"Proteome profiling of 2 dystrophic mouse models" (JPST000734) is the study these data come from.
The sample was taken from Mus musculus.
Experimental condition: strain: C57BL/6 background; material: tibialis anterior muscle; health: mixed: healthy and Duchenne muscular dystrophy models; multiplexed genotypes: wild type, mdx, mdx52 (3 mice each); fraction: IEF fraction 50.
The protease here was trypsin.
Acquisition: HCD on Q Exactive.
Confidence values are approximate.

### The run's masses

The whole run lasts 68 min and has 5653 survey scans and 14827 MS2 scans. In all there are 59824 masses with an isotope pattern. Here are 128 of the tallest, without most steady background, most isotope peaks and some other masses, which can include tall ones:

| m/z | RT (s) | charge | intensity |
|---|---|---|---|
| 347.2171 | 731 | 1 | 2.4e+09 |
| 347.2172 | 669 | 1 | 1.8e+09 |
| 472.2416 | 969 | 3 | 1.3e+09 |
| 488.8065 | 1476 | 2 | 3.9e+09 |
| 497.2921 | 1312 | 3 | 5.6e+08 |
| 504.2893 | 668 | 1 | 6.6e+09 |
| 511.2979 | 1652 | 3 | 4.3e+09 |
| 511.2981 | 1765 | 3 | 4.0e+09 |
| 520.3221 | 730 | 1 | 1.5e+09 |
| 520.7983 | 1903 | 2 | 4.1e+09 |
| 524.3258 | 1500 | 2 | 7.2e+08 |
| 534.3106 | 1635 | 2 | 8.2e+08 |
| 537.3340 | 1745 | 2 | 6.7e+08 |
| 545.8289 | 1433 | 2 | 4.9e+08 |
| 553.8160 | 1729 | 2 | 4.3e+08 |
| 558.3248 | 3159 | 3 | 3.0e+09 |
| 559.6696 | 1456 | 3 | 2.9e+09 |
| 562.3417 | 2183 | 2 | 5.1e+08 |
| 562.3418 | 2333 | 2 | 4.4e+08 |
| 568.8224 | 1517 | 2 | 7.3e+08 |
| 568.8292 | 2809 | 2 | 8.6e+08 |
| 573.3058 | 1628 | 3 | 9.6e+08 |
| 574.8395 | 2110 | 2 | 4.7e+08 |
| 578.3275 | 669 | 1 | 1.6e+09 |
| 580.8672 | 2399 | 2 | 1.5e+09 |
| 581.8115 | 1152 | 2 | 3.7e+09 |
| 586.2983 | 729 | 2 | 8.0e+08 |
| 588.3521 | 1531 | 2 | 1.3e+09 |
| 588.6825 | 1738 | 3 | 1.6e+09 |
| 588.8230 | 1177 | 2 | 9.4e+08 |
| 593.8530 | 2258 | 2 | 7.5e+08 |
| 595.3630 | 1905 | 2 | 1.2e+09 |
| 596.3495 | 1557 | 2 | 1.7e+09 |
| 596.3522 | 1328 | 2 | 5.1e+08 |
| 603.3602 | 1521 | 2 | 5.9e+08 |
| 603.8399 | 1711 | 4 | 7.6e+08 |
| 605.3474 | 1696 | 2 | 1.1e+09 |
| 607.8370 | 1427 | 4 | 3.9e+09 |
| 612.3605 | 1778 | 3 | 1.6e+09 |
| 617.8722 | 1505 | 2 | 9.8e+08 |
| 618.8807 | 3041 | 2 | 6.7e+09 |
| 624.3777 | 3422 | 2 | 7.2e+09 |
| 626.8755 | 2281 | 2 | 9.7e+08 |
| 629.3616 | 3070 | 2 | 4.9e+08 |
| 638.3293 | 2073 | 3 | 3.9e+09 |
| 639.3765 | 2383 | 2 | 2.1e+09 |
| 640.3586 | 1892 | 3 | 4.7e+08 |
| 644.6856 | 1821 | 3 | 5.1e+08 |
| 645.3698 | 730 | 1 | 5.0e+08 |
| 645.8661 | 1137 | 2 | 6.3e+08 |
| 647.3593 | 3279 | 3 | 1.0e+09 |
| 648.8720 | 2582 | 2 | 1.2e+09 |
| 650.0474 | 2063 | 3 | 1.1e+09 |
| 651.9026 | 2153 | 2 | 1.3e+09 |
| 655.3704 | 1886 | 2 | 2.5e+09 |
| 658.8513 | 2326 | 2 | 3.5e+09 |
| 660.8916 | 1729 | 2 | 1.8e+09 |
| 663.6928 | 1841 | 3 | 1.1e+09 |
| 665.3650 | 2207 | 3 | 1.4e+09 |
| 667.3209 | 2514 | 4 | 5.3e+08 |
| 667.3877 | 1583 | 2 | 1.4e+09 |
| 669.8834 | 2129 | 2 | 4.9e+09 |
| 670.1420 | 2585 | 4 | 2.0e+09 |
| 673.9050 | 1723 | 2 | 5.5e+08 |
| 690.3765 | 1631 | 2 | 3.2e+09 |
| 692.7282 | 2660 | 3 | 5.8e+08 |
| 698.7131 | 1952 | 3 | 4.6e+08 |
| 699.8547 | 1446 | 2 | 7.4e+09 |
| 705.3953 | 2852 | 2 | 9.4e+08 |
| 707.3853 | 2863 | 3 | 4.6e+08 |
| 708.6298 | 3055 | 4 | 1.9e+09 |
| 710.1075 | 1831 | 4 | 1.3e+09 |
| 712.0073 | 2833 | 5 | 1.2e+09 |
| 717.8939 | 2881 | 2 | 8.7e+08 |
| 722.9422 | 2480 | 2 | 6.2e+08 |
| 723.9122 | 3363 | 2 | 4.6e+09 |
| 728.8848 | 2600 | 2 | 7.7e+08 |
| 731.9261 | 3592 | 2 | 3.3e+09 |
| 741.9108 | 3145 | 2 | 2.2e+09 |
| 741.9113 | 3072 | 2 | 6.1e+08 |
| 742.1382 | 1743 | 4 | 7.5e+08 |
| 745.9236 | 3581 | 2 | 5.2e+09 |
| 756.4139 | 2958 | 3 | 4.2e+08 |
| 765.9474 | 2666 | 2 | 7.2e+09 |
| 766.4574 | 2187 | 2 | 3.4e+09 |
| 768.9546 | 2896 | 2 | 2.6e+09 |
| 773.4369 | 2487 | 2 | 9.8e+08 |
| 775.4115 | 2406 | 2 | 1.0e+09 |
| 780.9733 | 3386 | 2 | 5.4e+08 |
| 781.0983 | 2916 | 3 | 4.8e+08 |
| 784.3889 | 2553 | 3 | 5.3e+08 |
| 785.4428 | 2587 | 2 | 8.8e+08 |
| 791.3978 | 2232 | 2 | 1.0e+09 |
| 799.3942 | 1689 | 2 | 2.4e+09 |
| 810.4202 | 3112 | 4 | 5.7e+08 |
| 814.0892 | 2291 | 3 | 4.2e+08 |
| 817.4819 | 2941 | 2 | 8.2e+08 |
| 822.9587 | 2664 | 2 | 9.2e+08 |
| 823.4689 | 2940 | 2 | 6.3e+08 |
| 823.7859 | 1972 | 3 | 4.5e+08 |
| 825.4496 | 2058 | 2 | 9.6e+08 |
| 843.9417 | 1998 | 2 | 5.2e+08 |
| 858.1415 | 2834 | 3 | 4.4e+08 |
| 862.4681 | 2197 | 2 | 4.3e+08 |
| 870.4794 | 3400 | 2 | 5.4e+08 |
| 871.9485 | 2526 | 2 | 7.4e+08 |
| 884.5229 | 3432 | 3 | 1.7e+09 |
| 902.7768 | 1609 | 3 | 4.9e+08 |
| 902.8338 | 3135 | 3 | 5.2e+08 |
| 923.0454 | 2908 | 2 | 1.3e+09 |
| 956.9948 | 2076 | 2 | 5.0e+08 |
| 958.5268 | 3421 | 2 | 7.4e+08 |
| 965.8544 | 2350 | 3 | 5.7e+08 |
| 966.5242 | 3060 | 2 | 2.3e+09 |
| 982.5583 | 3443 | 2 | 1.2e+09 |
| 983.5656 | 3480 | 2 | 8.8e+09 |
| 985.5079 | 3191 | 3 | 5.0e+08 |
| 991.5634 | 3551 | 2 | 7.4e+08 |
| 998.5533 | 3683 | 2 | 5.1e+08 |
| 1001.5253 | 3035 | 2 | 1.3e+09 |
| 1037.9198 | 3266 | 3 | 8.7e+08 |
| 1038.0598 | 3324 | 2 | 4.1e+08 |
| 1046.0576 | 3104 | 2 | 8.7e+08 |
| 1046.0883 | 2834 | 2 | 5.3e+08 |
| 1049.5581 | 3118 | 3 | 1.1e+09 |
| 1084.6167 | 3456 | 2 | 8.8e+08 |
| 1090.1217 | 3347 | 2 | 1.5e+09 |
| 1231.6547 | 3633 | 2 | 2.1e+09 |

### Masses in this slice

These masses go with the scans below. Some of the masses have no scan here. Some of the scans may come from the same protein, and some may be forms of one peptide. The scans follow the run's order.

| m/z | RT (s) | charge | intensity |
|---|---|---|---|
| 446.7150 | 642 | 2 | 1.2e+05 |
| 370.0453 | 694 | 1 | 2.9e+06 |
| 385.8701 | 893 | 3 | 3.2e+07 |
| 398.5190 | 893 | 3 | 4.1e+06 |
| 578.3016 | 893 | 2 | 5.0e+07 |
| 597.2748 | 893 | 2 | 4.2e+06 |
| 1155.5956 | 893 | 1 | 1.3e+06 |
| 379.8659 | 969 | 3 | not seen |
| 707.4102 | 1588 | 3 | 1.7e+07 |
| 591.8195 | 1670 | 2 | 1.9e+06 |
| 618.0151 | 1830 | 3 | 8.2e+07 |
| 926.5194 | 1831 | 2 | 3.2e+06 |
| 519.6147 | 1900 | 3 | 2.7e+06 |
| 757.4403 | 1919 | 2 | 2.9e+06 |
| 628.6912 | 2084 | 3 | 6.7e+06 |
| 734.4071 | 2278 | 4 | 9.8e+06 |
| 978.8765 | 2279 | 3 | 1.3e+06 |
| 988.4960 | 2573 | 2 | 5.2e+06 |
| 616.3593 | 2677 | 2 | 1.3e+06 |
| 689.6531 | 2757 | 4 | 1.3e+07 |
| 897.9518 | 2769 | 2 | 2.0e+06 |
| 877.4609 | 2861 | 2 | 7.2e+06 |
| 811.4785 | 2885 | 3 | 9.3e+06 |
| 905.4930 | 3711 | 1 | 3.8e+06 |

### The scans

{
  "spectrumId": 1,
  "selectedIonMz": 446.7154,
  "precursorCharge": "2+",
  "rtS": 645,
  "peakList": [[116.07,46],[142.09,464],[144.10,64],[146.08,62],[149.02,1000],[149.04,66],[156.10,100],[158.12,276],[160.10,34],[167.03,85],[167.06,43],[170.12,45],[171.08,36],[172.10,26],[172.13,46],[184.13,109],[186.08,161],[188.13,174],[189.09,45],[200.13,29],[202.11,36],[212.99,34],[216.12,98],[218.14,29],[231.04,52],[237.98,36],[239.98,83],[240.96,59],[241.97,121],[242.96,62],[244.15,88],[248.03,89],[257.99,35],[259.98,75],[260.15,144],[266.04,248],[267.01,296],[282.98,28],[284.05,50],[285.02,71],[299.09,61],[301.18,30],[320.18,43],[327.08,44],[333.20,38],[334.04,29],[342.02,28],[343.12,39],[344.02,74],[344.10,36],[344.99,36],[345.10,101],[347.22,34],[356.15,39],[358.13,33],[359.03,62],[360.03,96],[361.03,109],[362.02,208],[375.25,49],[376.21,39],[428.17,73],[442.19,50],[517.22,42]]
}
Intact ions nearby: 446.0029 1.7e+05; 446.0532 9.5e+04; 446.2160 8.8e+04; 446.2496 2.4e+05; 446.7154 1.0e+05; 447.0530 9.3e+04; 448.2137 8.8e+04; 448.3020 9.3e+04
Plausible peptides: no confident match

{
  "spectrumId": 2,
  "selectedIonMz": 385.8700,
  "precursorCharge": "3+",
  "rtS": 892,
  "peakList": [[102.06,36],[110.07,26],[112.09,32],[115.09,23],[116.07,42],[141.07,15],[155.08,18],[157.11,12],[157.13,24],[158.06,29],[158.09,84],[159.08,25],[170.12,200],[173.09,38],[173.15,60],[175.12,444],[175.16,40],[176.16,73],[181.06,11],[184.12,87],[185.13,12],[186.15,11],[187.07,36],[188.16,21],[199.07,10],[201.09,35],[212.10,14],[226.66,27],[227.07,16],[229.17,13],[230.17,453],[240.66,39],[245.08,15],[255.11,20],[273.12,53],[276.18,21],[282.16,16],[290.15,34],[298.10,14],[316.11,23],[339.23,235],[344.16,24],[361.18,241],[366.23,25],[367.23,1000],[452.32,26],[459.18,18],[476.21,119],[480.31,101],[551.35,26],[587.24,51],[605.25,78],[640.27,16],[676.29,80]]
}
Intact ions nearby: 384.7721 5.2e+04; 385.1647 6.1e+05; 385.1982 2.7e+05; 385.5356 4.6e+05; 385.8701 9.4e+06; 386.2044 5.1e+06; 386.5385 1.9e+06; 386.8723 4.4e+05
Plausible peptides:
1. [TMT6plex]-HIAEDADR | confident
Identified fragments:
102.06	immonium E
110.07	immonium H
112.09	immonium R-NH3
157.11	y1-H2O
157.13	internal IA-CO
158.09	y1-NH3
159.08	internal DA-CO
173.09	internal AE-CO
175.12	y1
184.12	b1 2+
185.13	internal IA
187.07	internal DA
201.09	internal AE
227.07	internal ED-H2O
230.17	cleaved tag
240.66	b2 2+
245.08	internal ED
273.12	y2-NH3
276.18	b3 2+
290.15	y2
298.10	internal AED-H2O
316.11	internal AED
339.23	a1
344.16	y3-NH3
361.18	y3
367.23	b1
452.32	a2
459.18	y4-NH3
476.21	y4
480.31	b2
551.35	b3
587.24	y5-H2O
605.25	y5
676.29	y6

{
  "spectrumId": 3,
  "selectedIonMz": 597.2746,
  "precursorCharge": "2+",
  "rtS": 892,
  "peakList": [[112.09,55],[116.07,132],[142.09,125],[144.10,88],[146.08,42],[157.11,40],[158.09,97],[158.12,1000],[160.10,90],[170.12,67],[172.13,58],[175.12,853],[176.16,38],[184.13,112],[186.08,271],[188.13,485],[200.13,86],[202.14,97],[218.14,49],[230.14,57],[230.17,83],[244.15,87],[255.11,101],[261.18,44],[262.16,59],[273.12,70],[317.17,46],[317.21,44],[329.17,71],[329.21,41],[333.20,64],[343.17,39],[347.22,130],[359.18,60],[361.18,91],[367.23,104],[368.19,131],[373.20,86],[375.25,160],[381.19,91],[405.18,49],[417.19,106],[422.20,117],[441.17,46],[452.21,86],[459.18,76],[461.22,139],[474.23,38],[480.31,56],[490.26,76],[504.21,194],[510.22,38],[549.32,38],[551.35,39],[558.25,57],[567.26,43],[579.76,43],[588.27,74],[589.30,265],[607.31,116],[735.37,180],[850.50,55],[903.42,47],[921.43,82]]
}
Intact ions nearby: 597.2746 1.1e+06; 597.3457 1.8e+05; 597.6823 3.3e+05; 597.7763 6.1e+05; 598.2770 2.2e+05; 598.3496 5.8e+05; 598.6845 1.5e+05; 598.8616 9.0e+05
Against scan 2, this peptide measures about 37.95 Da heavier. Shared peaks include that scan's b1, b2, b3, y1 and y3.
Plausible peptides:
1. [TMT6plex]-HIAEDADR, carrying a calcium ion in place of two protons (+37.947 Da) at an undetermined site | probable
Identified fragments:
112.09	immonium R-NH3
157.11	y1-H2O
158.09	y1-NH3
175.12	y1
230.17	cleaved tag
273.12	y2-NH3
343.17	y3-H2O
361.18	y3
367.23	b1
417.19	b5 2+
459.18	y4-NH3
480.31	b2
510.22	b7 2+
551.35	b3
588.27	precursor-H2O 2+

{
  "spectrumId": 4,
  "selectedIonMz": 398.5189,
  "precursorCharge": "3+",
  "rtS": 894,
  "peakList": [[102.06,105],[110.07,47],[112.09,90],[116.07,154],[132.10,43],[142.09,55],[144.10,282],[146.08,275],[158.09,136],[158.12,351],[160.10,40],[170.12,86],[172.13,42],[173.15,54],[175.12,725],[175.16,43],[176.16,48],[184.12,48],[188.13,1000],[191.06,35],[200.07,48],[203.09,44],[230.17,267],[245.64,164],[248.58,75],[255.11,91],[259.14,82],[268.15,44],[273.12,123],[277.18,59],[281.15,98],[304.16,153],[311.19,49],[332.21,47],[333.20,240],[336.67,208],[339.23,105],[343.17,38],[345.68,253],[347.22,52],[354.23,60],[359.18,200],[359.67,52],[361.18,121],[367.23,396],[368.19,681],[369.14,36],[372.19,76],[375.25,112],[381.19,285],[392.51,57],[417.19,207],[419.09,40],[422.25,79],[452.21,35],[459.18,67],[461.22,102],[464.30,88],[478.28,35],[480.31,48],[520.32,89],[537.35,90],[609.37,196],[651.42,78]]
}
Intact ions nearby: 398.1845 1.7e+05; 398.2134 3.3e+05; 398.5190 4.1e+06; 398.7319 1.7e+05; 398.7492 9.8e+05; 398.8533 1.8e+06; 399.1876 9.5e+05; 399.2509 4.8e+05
Same neutral mass as scan 3, in a different charge state and at about the same time. The peaks in common include scan 3's b1, b2, b5 2+, y1 and y3.
Plausible peptides:
1. [TMT6plex]-HIAEDADR with a calcium ion in place of two protons (+37.947 Da); the site is not settled | probable
Identified fragments:
110.07	immonium H
112.09	immonium R-NH3
158.09	y1-NH3
175.12	y1
184.12	b1 2+
230.17	cleaved tag
273.12	y2-NH3
339.23	a1
343.17	y3-H2O
359.67	b4 2+
361.18	y3
367.23	b1
392.51	precursor-H2O 3+
417.19	b5 2+
459.18	y4-NH3
480.31	b2

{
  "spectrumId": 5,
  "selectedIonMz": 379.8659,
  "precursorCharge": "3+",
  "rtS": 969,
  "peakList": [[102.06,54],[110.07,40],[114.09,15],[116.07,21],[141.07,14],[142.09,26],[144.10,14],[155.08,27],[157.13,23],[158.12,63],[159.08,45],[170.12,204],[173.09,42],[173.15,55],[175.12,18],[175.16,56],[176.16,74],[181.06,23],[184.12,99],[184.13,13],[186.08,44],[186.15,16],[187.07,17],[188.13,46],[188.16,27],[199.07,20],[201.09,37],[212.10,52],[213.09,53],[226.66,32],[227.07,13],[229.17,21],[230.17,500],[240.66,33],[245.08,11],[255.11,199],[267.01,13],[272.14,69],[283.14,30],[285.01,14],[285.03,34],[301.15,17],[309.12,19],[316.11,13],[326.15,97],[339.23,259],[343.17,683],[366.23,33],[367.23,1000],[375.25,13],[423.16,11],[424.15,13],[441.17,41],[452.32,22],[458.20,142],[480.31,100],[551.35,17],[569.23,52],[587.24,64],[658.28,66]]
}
Relative to scan 2, this peptide measures about 18.01 Da lighter. Shared peaks include that scan's b1, b1 2+, b2, b2 2+, b3 and y1. Shifted by that mass: that scan's y2 to 272.14, y3 to 343.17, y4 to 458.20, y5 to 587.24, y6 to 658.28.
Plausible peptides:
1. [TMT6plex]-HIAEDAD[Dehydrated]R | probable
Identified fragments:
102.06	immonium E
110.07	immonium H
159.08	internal DA-CO
173.09	internal AE-CO
175.12	y1
184.12	b1 2+
187.07	internal DA
201.09	internal AE
227.07	internal ED-H2O
230.17	cleaved tag
240.66	b2 2+
245.08	internal ED
255.11	y2-NH3
272.14	y2
316.11	internal AED
326.15	y3-NH3
339.23	a1
343.17	y3
367.23	b1
441.17	y4-NH3
452.32	a2
458.20	y4
480.31	b2
551.35	b3
569.23	y5-H2O
587.24	y5
658.28	y6

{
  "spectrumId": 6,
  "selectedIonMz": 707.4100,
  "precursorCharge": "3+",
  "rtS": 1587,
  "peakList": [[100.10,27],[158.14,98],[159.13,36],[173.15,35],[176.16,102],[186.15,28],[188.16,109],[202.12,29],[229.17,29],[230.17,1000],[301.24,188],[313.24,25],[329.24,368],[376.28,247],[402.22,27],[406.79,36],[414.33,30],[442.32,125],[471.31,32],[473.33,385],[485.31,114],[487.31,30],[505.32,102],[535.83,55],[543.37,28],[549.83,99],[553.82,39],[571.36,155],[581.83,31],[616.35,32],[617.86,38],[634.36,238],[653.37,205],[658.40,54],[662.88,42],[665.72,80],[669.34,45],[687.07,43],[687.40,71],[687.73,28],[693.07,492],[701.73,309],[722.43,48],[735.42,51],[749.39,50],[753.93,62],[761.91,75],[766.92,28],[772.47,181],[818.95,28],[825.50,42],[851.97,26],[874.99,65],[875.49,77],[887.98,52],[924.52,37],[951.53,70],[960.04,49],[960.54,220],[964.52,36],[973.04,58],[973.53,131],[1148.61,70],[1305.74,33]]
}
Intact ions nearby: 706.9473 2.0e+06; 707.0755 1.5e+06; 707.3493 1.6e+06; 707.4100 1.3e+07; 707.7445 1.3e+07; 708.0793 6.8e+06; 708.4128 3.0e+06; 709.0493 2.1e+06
Plausible peptides:
1. [TMT6plex]-VIESRAQK[TMT6plex]DEEK[TMT6plex] at M+1 | possible
2. [TMT6plex]-VIESRAQ[Deamidated]K[TMT6plex]DEEK[TMT6plex] | unlikely
Identified fragments, taking the likeliest candidate:
230.17	cleaved tag
301.24	a1
329.24	b1
376.28	y1
414.33	a2
442.32	b2
487.31	y2-H2O
505.32	y2
543.37	a3
553.82	y5 2+
571.36	b3
616.35	y3-H2O
617.86	y6 2+
634.36	y3
653.37	y7 2+
658.40	b4
749.39	y4
1305.74	y7

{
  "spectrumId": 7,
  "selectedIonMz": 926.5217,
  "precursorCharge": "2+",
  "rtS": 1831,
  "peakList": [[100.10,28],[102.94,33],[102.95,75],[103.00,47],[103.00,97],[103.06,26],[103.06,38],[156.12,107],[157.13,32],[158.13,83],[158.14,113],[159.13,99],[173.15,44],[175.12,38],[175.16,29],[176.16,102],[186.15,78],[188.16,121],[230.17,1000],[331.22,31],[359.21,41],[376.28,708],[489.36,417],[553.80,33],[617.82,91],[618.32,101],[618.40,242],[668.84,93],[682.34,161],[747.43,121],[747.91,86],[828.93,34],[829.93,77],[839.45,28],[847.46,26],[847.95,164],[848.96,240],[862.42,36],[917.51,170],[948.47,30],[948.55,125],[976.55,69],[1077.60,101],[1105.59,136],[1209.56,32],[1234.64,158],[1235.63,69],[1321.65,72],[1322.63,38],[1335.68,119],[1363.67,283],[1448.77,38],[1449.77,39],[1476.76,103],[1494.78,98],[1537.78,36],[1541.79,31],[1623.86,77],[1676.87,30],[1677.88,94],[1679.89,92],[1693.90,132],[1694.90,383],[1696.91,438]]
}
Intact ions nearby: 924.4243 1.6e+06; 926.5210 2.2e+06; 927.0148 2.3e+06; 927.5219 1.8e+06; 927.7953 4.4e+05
Plausible peptides:
1. [TMT6plex]-ED[Dehydrated]K[TMT6plex]YEEEIK[TMT6plex] | probable
Identified fragments:
230.17	cleaved tag
331.22	a1
359.21	b1
376.28	y1
489.36	y2
617.82	b6 2+
618.32	b6 2+ isotope
618.40	y3
682.34	b7 2+
917.51	precursor-H2O 2+
948.55	a4
976.55	b4
1077.60	a5
1105.59	b5
1234.64	b6
1335.68	a7
1363.67	b7
1448.77	a8
1449.77	a8 isotope
1476.76	b8

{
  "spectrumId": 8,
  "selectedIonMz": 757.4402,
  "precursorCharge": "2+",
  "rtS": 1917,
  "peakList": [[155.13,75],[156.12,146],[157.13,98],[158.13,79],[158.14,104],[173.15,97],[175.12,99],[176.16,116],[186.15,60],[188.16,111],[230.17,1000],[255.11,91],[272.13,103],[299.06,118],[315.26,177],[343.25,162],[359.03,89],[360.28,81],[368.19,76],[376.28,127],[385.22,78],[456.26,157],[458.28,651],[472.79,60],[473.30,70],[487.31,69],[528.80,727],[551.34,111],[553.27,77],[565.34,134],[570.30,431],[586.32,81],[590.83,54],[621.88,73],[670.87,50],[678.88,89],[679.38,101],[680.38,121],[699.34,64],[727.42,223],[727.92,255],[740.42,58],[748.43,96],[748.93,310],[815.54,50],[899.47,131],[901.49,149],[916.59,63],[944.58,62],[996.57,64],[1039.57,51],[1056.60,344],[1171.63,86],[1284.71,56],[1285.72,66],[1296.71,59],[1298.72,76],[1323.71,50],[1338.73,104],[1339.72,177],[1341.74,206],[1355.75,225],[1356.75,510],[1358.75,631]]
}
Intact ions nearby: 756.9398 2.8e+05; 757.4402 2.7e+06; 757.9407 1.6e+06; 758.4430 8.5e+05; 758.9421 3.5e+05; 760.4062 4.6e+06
Plausible peptides:
1. [TMT6plex]-LDK[TMT6plex]ENAID[Dehydrated]R | possible
2. [TMT6plex]-LDK[TMT6plex]ENALD[Dehydrated]R | possible
Identified fragments, taking the likeliest candidate:
175.12	y1
230.17	cleaved tag
255.11	y2-NH3
272.13	y2
315.26	a1
343.25	b1
368.19	y3-NH3
385.22	y3
456.26	y4
458.28	b2
472.79	b4 2+
473.30	internal DK[TMT6plex]
487.31	internal K[TMT6plex]E
528.80	y7 2+
553.27	y5-NH3
565.34	b6 2+
570.30	y5
586.32	y8 2+
621.88	b7 2+
699.34	y6
748.43	precursor-H2O 2+
748.93	precursor-NH3 2+
815.54	b3
916.59	a4
944.58	b4
1039.57	y7-NH3
1056.60	y7
1171.63	y8

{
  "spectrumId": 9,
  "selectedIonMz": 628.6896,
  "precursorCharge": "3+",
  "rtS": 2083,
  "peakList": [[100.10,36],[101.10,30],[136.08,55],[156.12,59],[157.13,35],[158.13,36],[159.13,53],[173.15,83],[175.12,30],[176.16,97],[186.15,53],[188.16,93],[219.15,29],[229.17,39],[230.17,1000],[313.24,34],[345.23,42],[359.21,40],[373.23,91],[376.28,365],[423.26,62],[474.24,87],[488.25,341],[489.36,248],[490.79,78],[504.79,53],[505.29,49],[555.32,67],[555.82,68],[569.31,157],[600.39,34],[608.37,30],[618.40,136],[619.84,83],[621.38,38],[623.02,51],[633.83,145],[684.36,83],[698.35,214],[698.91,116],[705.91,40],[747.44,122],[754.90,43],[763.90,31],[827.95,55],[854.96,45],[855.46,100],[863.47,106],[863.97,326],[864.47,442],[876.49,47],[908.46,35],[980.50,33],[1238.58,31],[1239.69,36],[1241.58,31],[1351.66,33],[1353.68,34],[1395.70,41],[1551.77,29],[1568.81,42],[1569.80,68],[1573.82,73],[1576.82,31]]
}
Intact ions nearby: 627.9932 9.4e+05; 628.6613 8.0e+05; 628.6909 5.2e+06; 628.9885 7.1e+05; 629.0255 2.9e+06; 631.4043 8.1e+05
Compared with scan 7, this peptide measures about 32.02 Da heavier. The peaks in common include that scan's y1, y2 and y3. Shifted by that mass, divided by the ion's charge: that scan's b6 2+ to 633.83, b7 to 1395.70, b7 2+ to 698.35.
Plausible peptides:
1. [TMT6plex]-E[Methyl]DK[TMT6plex]YEEEIK[TMT6plex] | likely
2. [TMT6plex]-ED[Methyl]K[TMT6plex]YEEEIK[TMT6plex] | unlikely
Identified fragments, taking the likeliest candidate:
136.08	immonium Y
230.17	cleaved tag
345.23	a1
373.23	b1
376.28	y1
423.26	b3 2+
488.25	b2
489.36	y2
504.79	b4 2+
569.31	b5 2+
600.39	y3-H2O
618.40	y3
623.02	precursor-NH3 3+
633.83	b6 2+
698.35	b7 2+
698.91	y7 2+
747.44	y4
754.90	b8 2+
876.49	y5
1395.70	b7

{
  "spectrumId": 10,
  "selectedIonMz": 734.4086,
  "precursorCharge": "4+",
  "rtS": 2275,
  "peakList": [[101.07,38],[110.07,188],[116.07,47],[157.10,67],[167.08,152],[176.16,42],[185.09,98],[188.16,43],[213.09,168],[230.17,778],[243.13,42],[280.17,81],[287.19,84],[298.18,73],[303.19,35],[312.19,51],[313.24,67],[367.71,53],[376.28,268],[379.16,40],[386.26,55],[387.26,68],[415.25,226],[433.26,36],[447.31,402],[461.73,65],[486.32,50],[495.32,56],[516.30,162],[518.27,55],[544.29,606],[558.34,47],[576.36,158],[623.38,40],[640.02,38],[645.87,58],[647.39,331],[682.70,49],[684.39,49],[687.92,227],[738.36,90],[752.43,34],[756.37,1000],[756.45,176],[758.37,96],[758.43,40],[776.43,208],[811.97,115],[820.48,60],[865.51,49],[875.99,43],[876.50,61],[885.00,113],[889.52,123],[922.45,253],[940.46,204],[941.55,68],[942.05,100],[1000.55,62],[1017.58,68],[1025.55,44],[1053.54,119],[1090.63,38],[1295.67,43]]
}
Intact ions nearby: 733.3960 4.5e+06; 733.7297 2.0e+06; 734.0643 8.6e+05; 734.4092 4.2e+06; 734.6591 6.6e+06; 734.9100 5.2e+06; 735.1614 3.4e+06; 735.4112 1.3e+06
Plausible peptides:
1. [TMT6plex]-GQEPDPSLLEQHK[TMT6plex]QLEAEAK[TMT6plex] | confident
Identified fragments:
101.07	immonium Q
110.07	immonium H
157.10	internal PS-CO
167.08	internal PS-H2O
185.09	internal PS
213.09	internal PD
230.17	cleaved tag
243.13	internal LE
280.17	y3-NH3 2+
287.19	b1
298.18	internal PSL
376.28	y1
387.26	a2
415.25	b2
447.31	y2
486.32	internal K[TMT6plex]Q
495.32	internal HK[TMT6plex]
516.30	a3
544.29	b3
558.34	y3-H2O
576.36	y3
623.38	internal QHK[TMT6plex]
640.02	b13 3+
647.39	y4
682.70	b14 3+
687.92	y8 2+
738.36	b5-H2O
752.43	internal EQHK[TMT6plex]
756.37	b5
756.45	y9 2+
758.43	y5-H2O
776.43	y5
811.97	y10-NH3 2+
820.48	y10 2+
875.99	y11-H2O 2+
876.50	y11-NH3 2+
885.00	y11 2+
889.52	y6
922.45	b7-H2O
940.46	b7
941.55	y12 2+
942.05	y12 2+ isotope
1000.55	y7-NH3
1017.58	y7
1025.55	a8
1053.54	b8
1295.67	b10

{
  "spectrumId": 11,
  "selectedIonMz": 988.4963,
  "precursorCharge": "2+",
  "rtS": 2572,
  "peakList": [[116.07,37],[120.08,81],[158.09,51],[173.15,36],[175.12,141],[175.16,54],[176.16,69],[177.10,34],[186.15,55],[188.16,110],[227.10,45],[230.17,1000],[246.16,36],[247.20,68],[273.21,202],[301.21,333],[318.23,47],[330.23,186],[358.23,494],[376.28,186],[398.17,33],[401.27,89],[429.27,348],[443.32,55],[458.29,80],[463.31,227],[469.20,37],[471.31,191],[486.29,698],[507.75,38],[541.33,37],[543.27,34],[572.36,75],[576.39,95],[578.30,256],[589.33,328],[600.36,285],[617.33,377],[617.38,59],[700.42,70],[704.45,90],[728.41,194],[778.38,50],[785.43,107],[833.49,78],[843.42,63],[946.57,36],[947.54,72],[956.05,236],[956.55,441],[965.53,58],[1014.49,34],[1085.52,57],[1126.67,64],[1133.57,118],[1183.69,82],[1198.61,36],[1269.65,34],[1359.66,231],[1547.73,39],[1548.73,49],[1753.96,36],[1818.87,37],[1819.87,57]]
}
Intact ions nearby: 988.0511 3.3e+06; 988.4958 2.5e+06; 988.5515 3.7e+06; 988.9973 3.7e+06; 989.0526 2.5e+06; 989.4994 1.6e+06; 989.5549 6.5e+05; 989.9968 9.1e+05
Plausible peptides:
1. [TMT6plex]-AQGMPEGGGALAEGFQAR | confident
Identified fragments:
120.08	immonium F
158.09	y1-NH3
175.12	y1
230.17	cleaved tag
246.16	y2
273.21	a1
301.21	b1
398.17	internal PEGGG
401.27	a2
429.27	b2
458.29	a3
469.20	internal PEGGGA
486.29	b3
578.30	y5
589.33	a4
617.33	b4
778.38	y7
843.42	b6
1014.49	b9
1085.52	b10
1133.57	y12
1198.61	b11
1269.65	b12
1359.66	y14
1547.73	y16
1548.73	y16 isotope

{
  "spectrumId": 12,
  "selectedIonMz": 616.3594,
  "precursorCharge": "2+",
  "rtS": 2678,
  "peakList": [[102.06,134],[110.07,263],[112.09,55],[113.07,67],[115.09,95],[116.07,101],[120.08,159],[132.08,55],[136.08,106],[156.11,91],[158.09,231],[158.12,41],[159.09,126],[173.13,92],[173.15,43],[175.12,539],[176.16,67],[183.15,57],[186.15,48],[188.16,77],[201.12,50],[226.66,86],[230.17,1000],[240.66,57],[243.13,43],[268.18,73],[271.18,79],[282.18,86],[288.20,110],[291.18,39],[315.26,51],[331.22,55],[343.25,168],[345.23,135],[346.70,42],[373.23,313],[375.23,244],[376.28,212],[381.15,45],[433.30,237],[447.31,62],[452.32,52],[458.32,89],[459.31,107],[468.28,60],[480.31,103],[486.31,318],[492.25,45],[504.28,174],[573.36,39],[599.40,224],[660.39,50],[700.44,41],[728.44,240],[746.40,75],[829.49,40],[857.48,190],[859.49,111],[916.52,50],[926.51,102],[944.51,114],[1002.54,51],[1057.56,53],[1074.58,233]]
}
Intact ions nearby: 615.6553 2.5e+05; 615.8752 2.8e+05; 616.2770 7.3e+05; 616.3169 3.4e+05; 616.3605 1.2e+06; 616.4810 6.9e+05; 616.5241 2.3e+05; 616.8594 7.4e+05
Plausible peptides:
1. [TMT6plex]-E[Methyl]ILEESLR | probable
Identified fragments:
102.06	immonium E
112.09	immonium R-NH3
158.09	y1-NH3
173.13	internal SL-CO
175.12	y1
201.12	internal SL
230.17	cleaved tag
243.13	internal LE
271.18	y2-NH3
288.20	y2
345.23	a1
373.23	b1
375.23	y3
458.32	a2
486.31	b2
504.28	y4
599.40	b3
700.44	a4
728.44	b4
746.40	y6
829.49	a5
857.48	b5
859.49	y7
916.52	a6
926.51	b6-H2O
944.51	b6

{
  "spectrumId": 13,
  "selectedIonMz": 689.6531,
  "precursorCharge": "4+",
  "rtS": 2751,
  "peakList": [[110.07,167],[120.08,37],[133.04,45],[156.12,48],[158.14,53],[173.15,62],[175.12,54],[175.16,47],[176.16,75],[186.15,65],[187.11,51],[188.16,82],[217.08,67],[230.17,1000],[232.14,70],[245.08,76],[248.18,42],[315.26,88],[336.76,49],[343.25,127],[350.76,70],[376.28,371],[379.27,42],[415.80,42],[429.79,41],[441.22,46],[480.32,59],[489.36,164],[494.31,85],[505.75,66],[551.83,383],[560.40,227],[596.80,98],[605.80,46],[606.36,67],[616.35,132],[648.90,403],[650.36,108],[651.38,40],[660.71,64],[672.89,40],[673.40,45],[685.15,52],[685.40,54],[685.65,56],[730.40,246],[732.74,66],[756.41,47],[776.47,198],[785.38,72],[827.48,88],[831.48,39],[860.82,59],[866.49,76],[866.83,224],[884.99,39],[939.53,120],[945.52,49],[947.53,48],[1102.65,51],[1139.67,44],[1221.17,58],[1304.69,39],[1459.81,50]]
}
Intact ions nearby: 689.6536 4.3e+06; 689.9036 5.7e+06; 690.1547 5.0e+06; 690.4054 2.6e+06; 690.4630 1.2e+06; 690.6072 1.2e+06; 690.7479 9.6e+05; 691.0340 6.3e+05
Plausible peptides:
1. [TMT6plex]-LK[TMT6plex]GTEDELDK[TMT6plex]YSEALK[TMT6plex] | confident
Identified fragments:
217.08	internal SE
230.17	cleaved tag
245.08	internal ED
315.26	a1
343.25	b1
350.76	b2 2+
376.28	y1
379.27	b3 2+
429.79	b4 2+
489.36	y2
494.31	b5 2+
551.83	b6 2+
560.40	y3
606.36	b10 3+
616.35	b7 2+
648.90	y7 2+
660.71	b11 3+
672.89	b8 2+
673.40	b8 2+ isotope
685.15	precursor-H2O 4+
685.40	precursor-NH3 4+
685.65	precursor-NH3 4+ isotope
730.40	b9 2+
732.74	b13 3+
756.41	b14 3+
776.47	y5
827.48	y10 2+
884.99	y11 2+
939.53	y6
1102.65	b6
1459.81	b9

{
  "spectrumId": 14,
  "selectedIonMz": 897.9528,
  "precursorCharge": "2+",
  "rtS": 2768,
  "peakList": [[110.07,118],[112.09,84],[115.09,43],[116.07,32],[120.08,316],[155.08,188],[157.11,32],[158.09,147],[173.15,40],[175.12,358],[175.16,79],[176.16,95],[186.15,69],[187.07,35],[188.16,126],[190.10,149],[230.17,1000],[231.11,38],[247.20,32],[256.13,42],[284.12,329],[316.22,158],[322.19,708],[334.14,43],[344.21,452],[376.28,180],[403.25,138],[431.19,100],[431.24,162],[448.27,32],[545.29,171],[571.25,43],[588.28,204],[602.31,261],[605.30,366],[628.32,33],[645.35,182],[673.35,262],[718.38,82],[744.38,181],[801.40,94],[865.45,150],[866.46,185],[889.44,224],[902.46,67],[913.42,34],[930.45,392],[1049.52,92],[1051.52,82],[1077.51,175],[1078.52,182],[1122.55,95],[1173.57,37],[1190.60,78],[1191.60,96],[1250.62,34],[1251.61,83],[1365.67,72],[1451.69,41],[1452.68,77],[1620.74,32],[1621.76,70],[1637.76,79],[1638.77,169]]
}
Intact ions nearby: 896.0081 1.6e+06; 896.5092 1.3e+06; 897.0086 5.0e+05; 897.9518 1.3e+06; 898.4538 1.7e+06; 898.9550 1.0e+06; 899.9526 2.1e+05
Plausible peptides:
1. [TMT6plex]-NSNGAAGEFLPGEFR | confident
Identified fragments:
112.09	immonium R-NH3
120.08	immonium F
155.08	internal PG
157.11	y1-H2O
158.09	y1-NH3
175.12	y1
187.07	internal GE
230.17	cleaved tag
284.12	internal PGE
316.22	a1
322.19	y2
334.14	internal GEF
344.21	b1
403.25	a2
431.19	internal PGEF
431.24	b2
545.29	b3
588.28	y5-NH3
602.31	b4
605.30	y5
645.35	a5
673.35	b5
718.38	y6
744.38	b6
801.40	b7
865.45	y7
889.44	precursor-NH3 2+
902.46	a8
913.42	b8-NH3
930.45	b8
1049.52	a9
1051.52	y9
1077.51	b9
1078.52	b9 isotope
1122.55	y10
1173.57	b10-NH3
1190.60	b10
1191.60	b10 isotope
1250.62	y12
1451.69	y14

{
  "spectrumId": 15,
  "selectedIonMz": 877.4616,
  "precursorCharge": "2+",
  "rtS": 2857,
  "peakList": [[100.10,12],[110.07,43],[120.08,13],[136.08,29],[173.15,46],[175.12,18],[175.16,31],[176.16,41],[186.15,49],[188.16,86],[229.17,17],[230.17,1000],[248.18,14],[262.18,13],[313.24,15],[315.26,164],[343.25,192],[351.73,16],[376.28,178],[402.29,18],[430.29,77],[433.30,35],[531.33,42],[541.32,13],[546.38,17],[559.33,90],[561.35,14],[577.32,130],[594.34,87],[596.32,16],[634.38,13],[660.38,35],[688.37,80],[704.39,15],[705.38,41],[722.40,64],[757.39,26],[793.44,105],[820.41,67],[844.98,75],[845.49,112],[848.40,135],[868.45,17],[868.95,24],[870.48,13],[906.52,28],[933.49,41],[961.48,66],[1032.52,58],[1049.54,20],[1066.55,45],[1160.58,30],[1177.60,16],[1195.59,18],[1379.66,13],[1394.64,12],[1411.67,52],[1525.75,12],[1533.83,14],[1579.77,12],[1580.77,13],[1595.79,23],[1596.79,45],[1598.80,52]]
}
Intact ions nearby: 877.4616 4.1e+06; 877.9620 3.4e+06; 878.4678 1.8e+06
Plausible peptides:
1. [TMT6plex]-ISEEC[Carbamidomethyl]IAQW[Dioxidation]K[TMT6plex] | probable
Identified fragments:
230.17	cleaved tag
315.26	a1
343.25	b1
376.28	y1
402.29	a2
430.29	b2
531.33	a3
541.32	b3-H2O
559.33	b3
577.32	y2-NH3
594.34	y2
660.38	a4
688.37	b4
704.39	y3-H2O
722.40	y3
793.44	y4
820.41	a5
848.40	b5
868.45	precursor-H2O 2+
868.95	precursor-NH3 2+
906.52	y5
933.49	a6
961.48	b6
1032.52	b7
1066.55	y6
1160.58	b8
1177.60	y7-H2O
1195.59	y7
1394.64	y9-NH3
1411.67	y9

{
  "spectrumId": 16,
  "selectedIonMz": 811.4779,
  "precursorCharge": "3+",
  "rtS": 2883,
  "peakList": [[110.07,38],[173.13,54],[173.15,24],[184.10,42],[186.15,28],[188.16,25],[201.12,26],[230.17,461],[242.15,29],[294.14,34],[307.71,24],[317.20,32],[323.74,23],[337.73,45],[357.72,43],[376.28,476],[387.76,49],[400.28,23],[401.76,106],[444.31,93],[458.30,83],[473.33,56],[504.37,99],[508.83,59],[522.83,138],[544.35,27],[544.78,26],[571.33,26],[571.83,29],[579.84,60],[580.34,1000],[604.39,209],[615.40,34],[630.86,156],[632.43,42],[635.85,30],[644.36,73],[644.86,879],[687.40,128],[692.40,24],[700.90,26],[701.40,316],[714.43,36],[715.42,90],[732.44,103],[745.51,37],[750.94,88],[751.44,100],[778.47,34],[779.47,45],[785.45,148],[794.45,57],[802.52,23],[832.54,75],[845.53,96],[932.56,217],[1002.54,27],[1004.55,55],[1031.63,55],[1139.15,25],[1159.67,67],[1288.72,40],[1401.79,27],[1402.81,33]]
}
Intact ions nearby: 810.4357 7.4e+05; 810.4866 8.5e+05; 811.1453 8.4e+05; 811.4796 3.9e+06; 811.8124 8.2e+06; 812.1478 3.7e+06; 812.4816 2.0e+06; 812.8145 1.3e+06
Plausible peptides:
1. [TMT6plex]-SK[TMT6plex]QLEDELVSLQK[Succinyl]K[TMT6plex] | probable
Identified fragments:
173.13	internal SL-CO
201.12	internal SL
230.17	cleaved tag
242.15	internal QL
317.20	b1
337.73	b2 2+
376.28	y1
401.76	b3 2+
458.30	b4 2+
522.83	b5 2+
571.33	b6-H2O 2+
571.83	b6-NH3 2+
580.34	b6 2+
604.39	y2
635.85	b7-H2O 2+
644.86	b7 2+
692.40	b8-H2O 2+
701.40	b8 2+
714.43	y3-H2O
715.42	y3-NH3
732.44	y3
750.94	b9 2+
751.44	b9 2+ isotope
785.45	b10-H2O 2+
794.45	b10 2+
802.52	b3
845.53	y4
932.56	y5
1031.63	y6
1159.67	b6
1288.72	b7
1401.79	b8
1402.81	b8 isotope

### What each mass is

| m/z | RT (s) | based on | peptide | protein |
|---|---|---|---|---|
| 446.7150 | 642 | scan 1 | unlabelled | - |
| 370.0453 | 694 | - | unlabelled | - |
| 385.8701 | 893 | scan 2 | [TMT6plex]-HIAEDADR | Tpm1 |
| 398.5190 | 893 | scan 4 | [TMT6plex]-HIAEDADR and a calcium ion in place of two protons (+37.947 Da), position not fixed by the fragments | Tpm1 |
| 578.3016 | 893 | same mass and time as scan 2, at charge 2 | [TMT6plex]-HIAEDADR | Tpm1 |
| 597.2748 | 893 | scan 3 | [TMT6plex]-HIAEDADR, carrying a calcium ion in place of two protons (+37.947 Da) at an undetermined site | Tpm1 |
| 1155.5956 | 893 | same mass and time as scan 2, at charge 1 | [TMT6plex]-HIAEDADR | Tpm1 |
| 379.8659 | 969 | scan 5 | [TMT6plex]-HIAEDAD[Dehydrated]R | Tpm1 |
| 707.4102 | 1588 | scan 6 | [TMT6plex]-VIESRAQK[TMT6plex]DEEK[TMT6plex] at M+1 (uncertain) | Tpm1 |
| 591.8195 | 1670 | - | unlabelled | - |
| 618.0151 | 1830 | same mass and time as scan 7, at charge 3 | [TMT6plex]-ED[Dehydrated]K[TMT6plex]YEEEIK[TMT6plex] | Tpm1 (or a close relative) |
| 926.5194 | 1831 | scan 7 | [TMT6plex]-ED[Dehydrated]K[TMT6plex]YEEEIK[TMT6plex] | Tpm1 (or a close relative) |
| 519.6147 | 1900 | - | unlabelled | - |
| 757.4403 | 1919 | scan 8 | [TMT6plex]-LDK[TMT6plex]ENAID[Dehydrated]R (I or L uncertain) | Tpm1 (or a close relative) |
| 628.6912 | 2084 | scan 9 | [TMT6plex]-E[Methyl]DK[TMT6plex]YEEEIK[TMT6plex] (site uncertain) | Tpm1 (or a close relative) |
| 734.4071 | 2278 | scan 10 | [TMT6plex]-GQEPDPSLLEQHK[TMT6plex]QLEAEAK[TMT6plex] | Pbxip1 |
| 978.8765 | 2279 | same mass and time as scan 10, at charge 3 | [TMT6plex]-GQEPDPSLLEQHK[TMT6plex]QLEAEAK[TMT6plex] | Pbxip1 |
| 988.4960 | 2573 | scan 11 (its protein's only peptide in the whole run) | [TMT6plex]-AQGMPEGGGALAEGFQAR | Mfn1 (rests on one peptide) |
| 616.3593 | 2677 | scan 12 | [TMT6plex]-E[Methyl]ILEESLR | Pdcd6ip |
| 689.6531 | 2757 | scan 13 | [TMT6plex]-LK[TMT6plex]GTEDELDK[TMT6plex]YSEALK[TMT6plex] | Tpm1 (or a close relative) |
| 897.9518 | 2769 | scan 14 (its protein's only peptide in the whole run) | [TMT6plex]-NSNGAAGEFLPGEFR | Ankrd1 (rests on one peptide) |
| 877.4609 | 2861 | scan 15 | [TMT6plex]-ISEEC[Carbamidomethyl]IAQW[Dioxidation]K[TMT6plex] | Yars1 |
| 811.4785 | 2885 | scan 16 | [TMT6plex]-SK[TMT6plex]QLEDELVSLQK[Succinyl]K[TMT6plex] | Tpm1 |
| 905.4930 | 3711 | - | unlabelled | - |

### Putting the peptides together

- Scans 2, 3, 4, 5, 6, 7, 8, 9, 13 and 16: 6 peptides of Tropomyosin alpha-1 chain (Tpm1, P58771). These scans cover residues 13-21, 36-65, 129-140, 153-160 and 218-226 of its 284 residues. 3 of the peptides could also come from a close relative.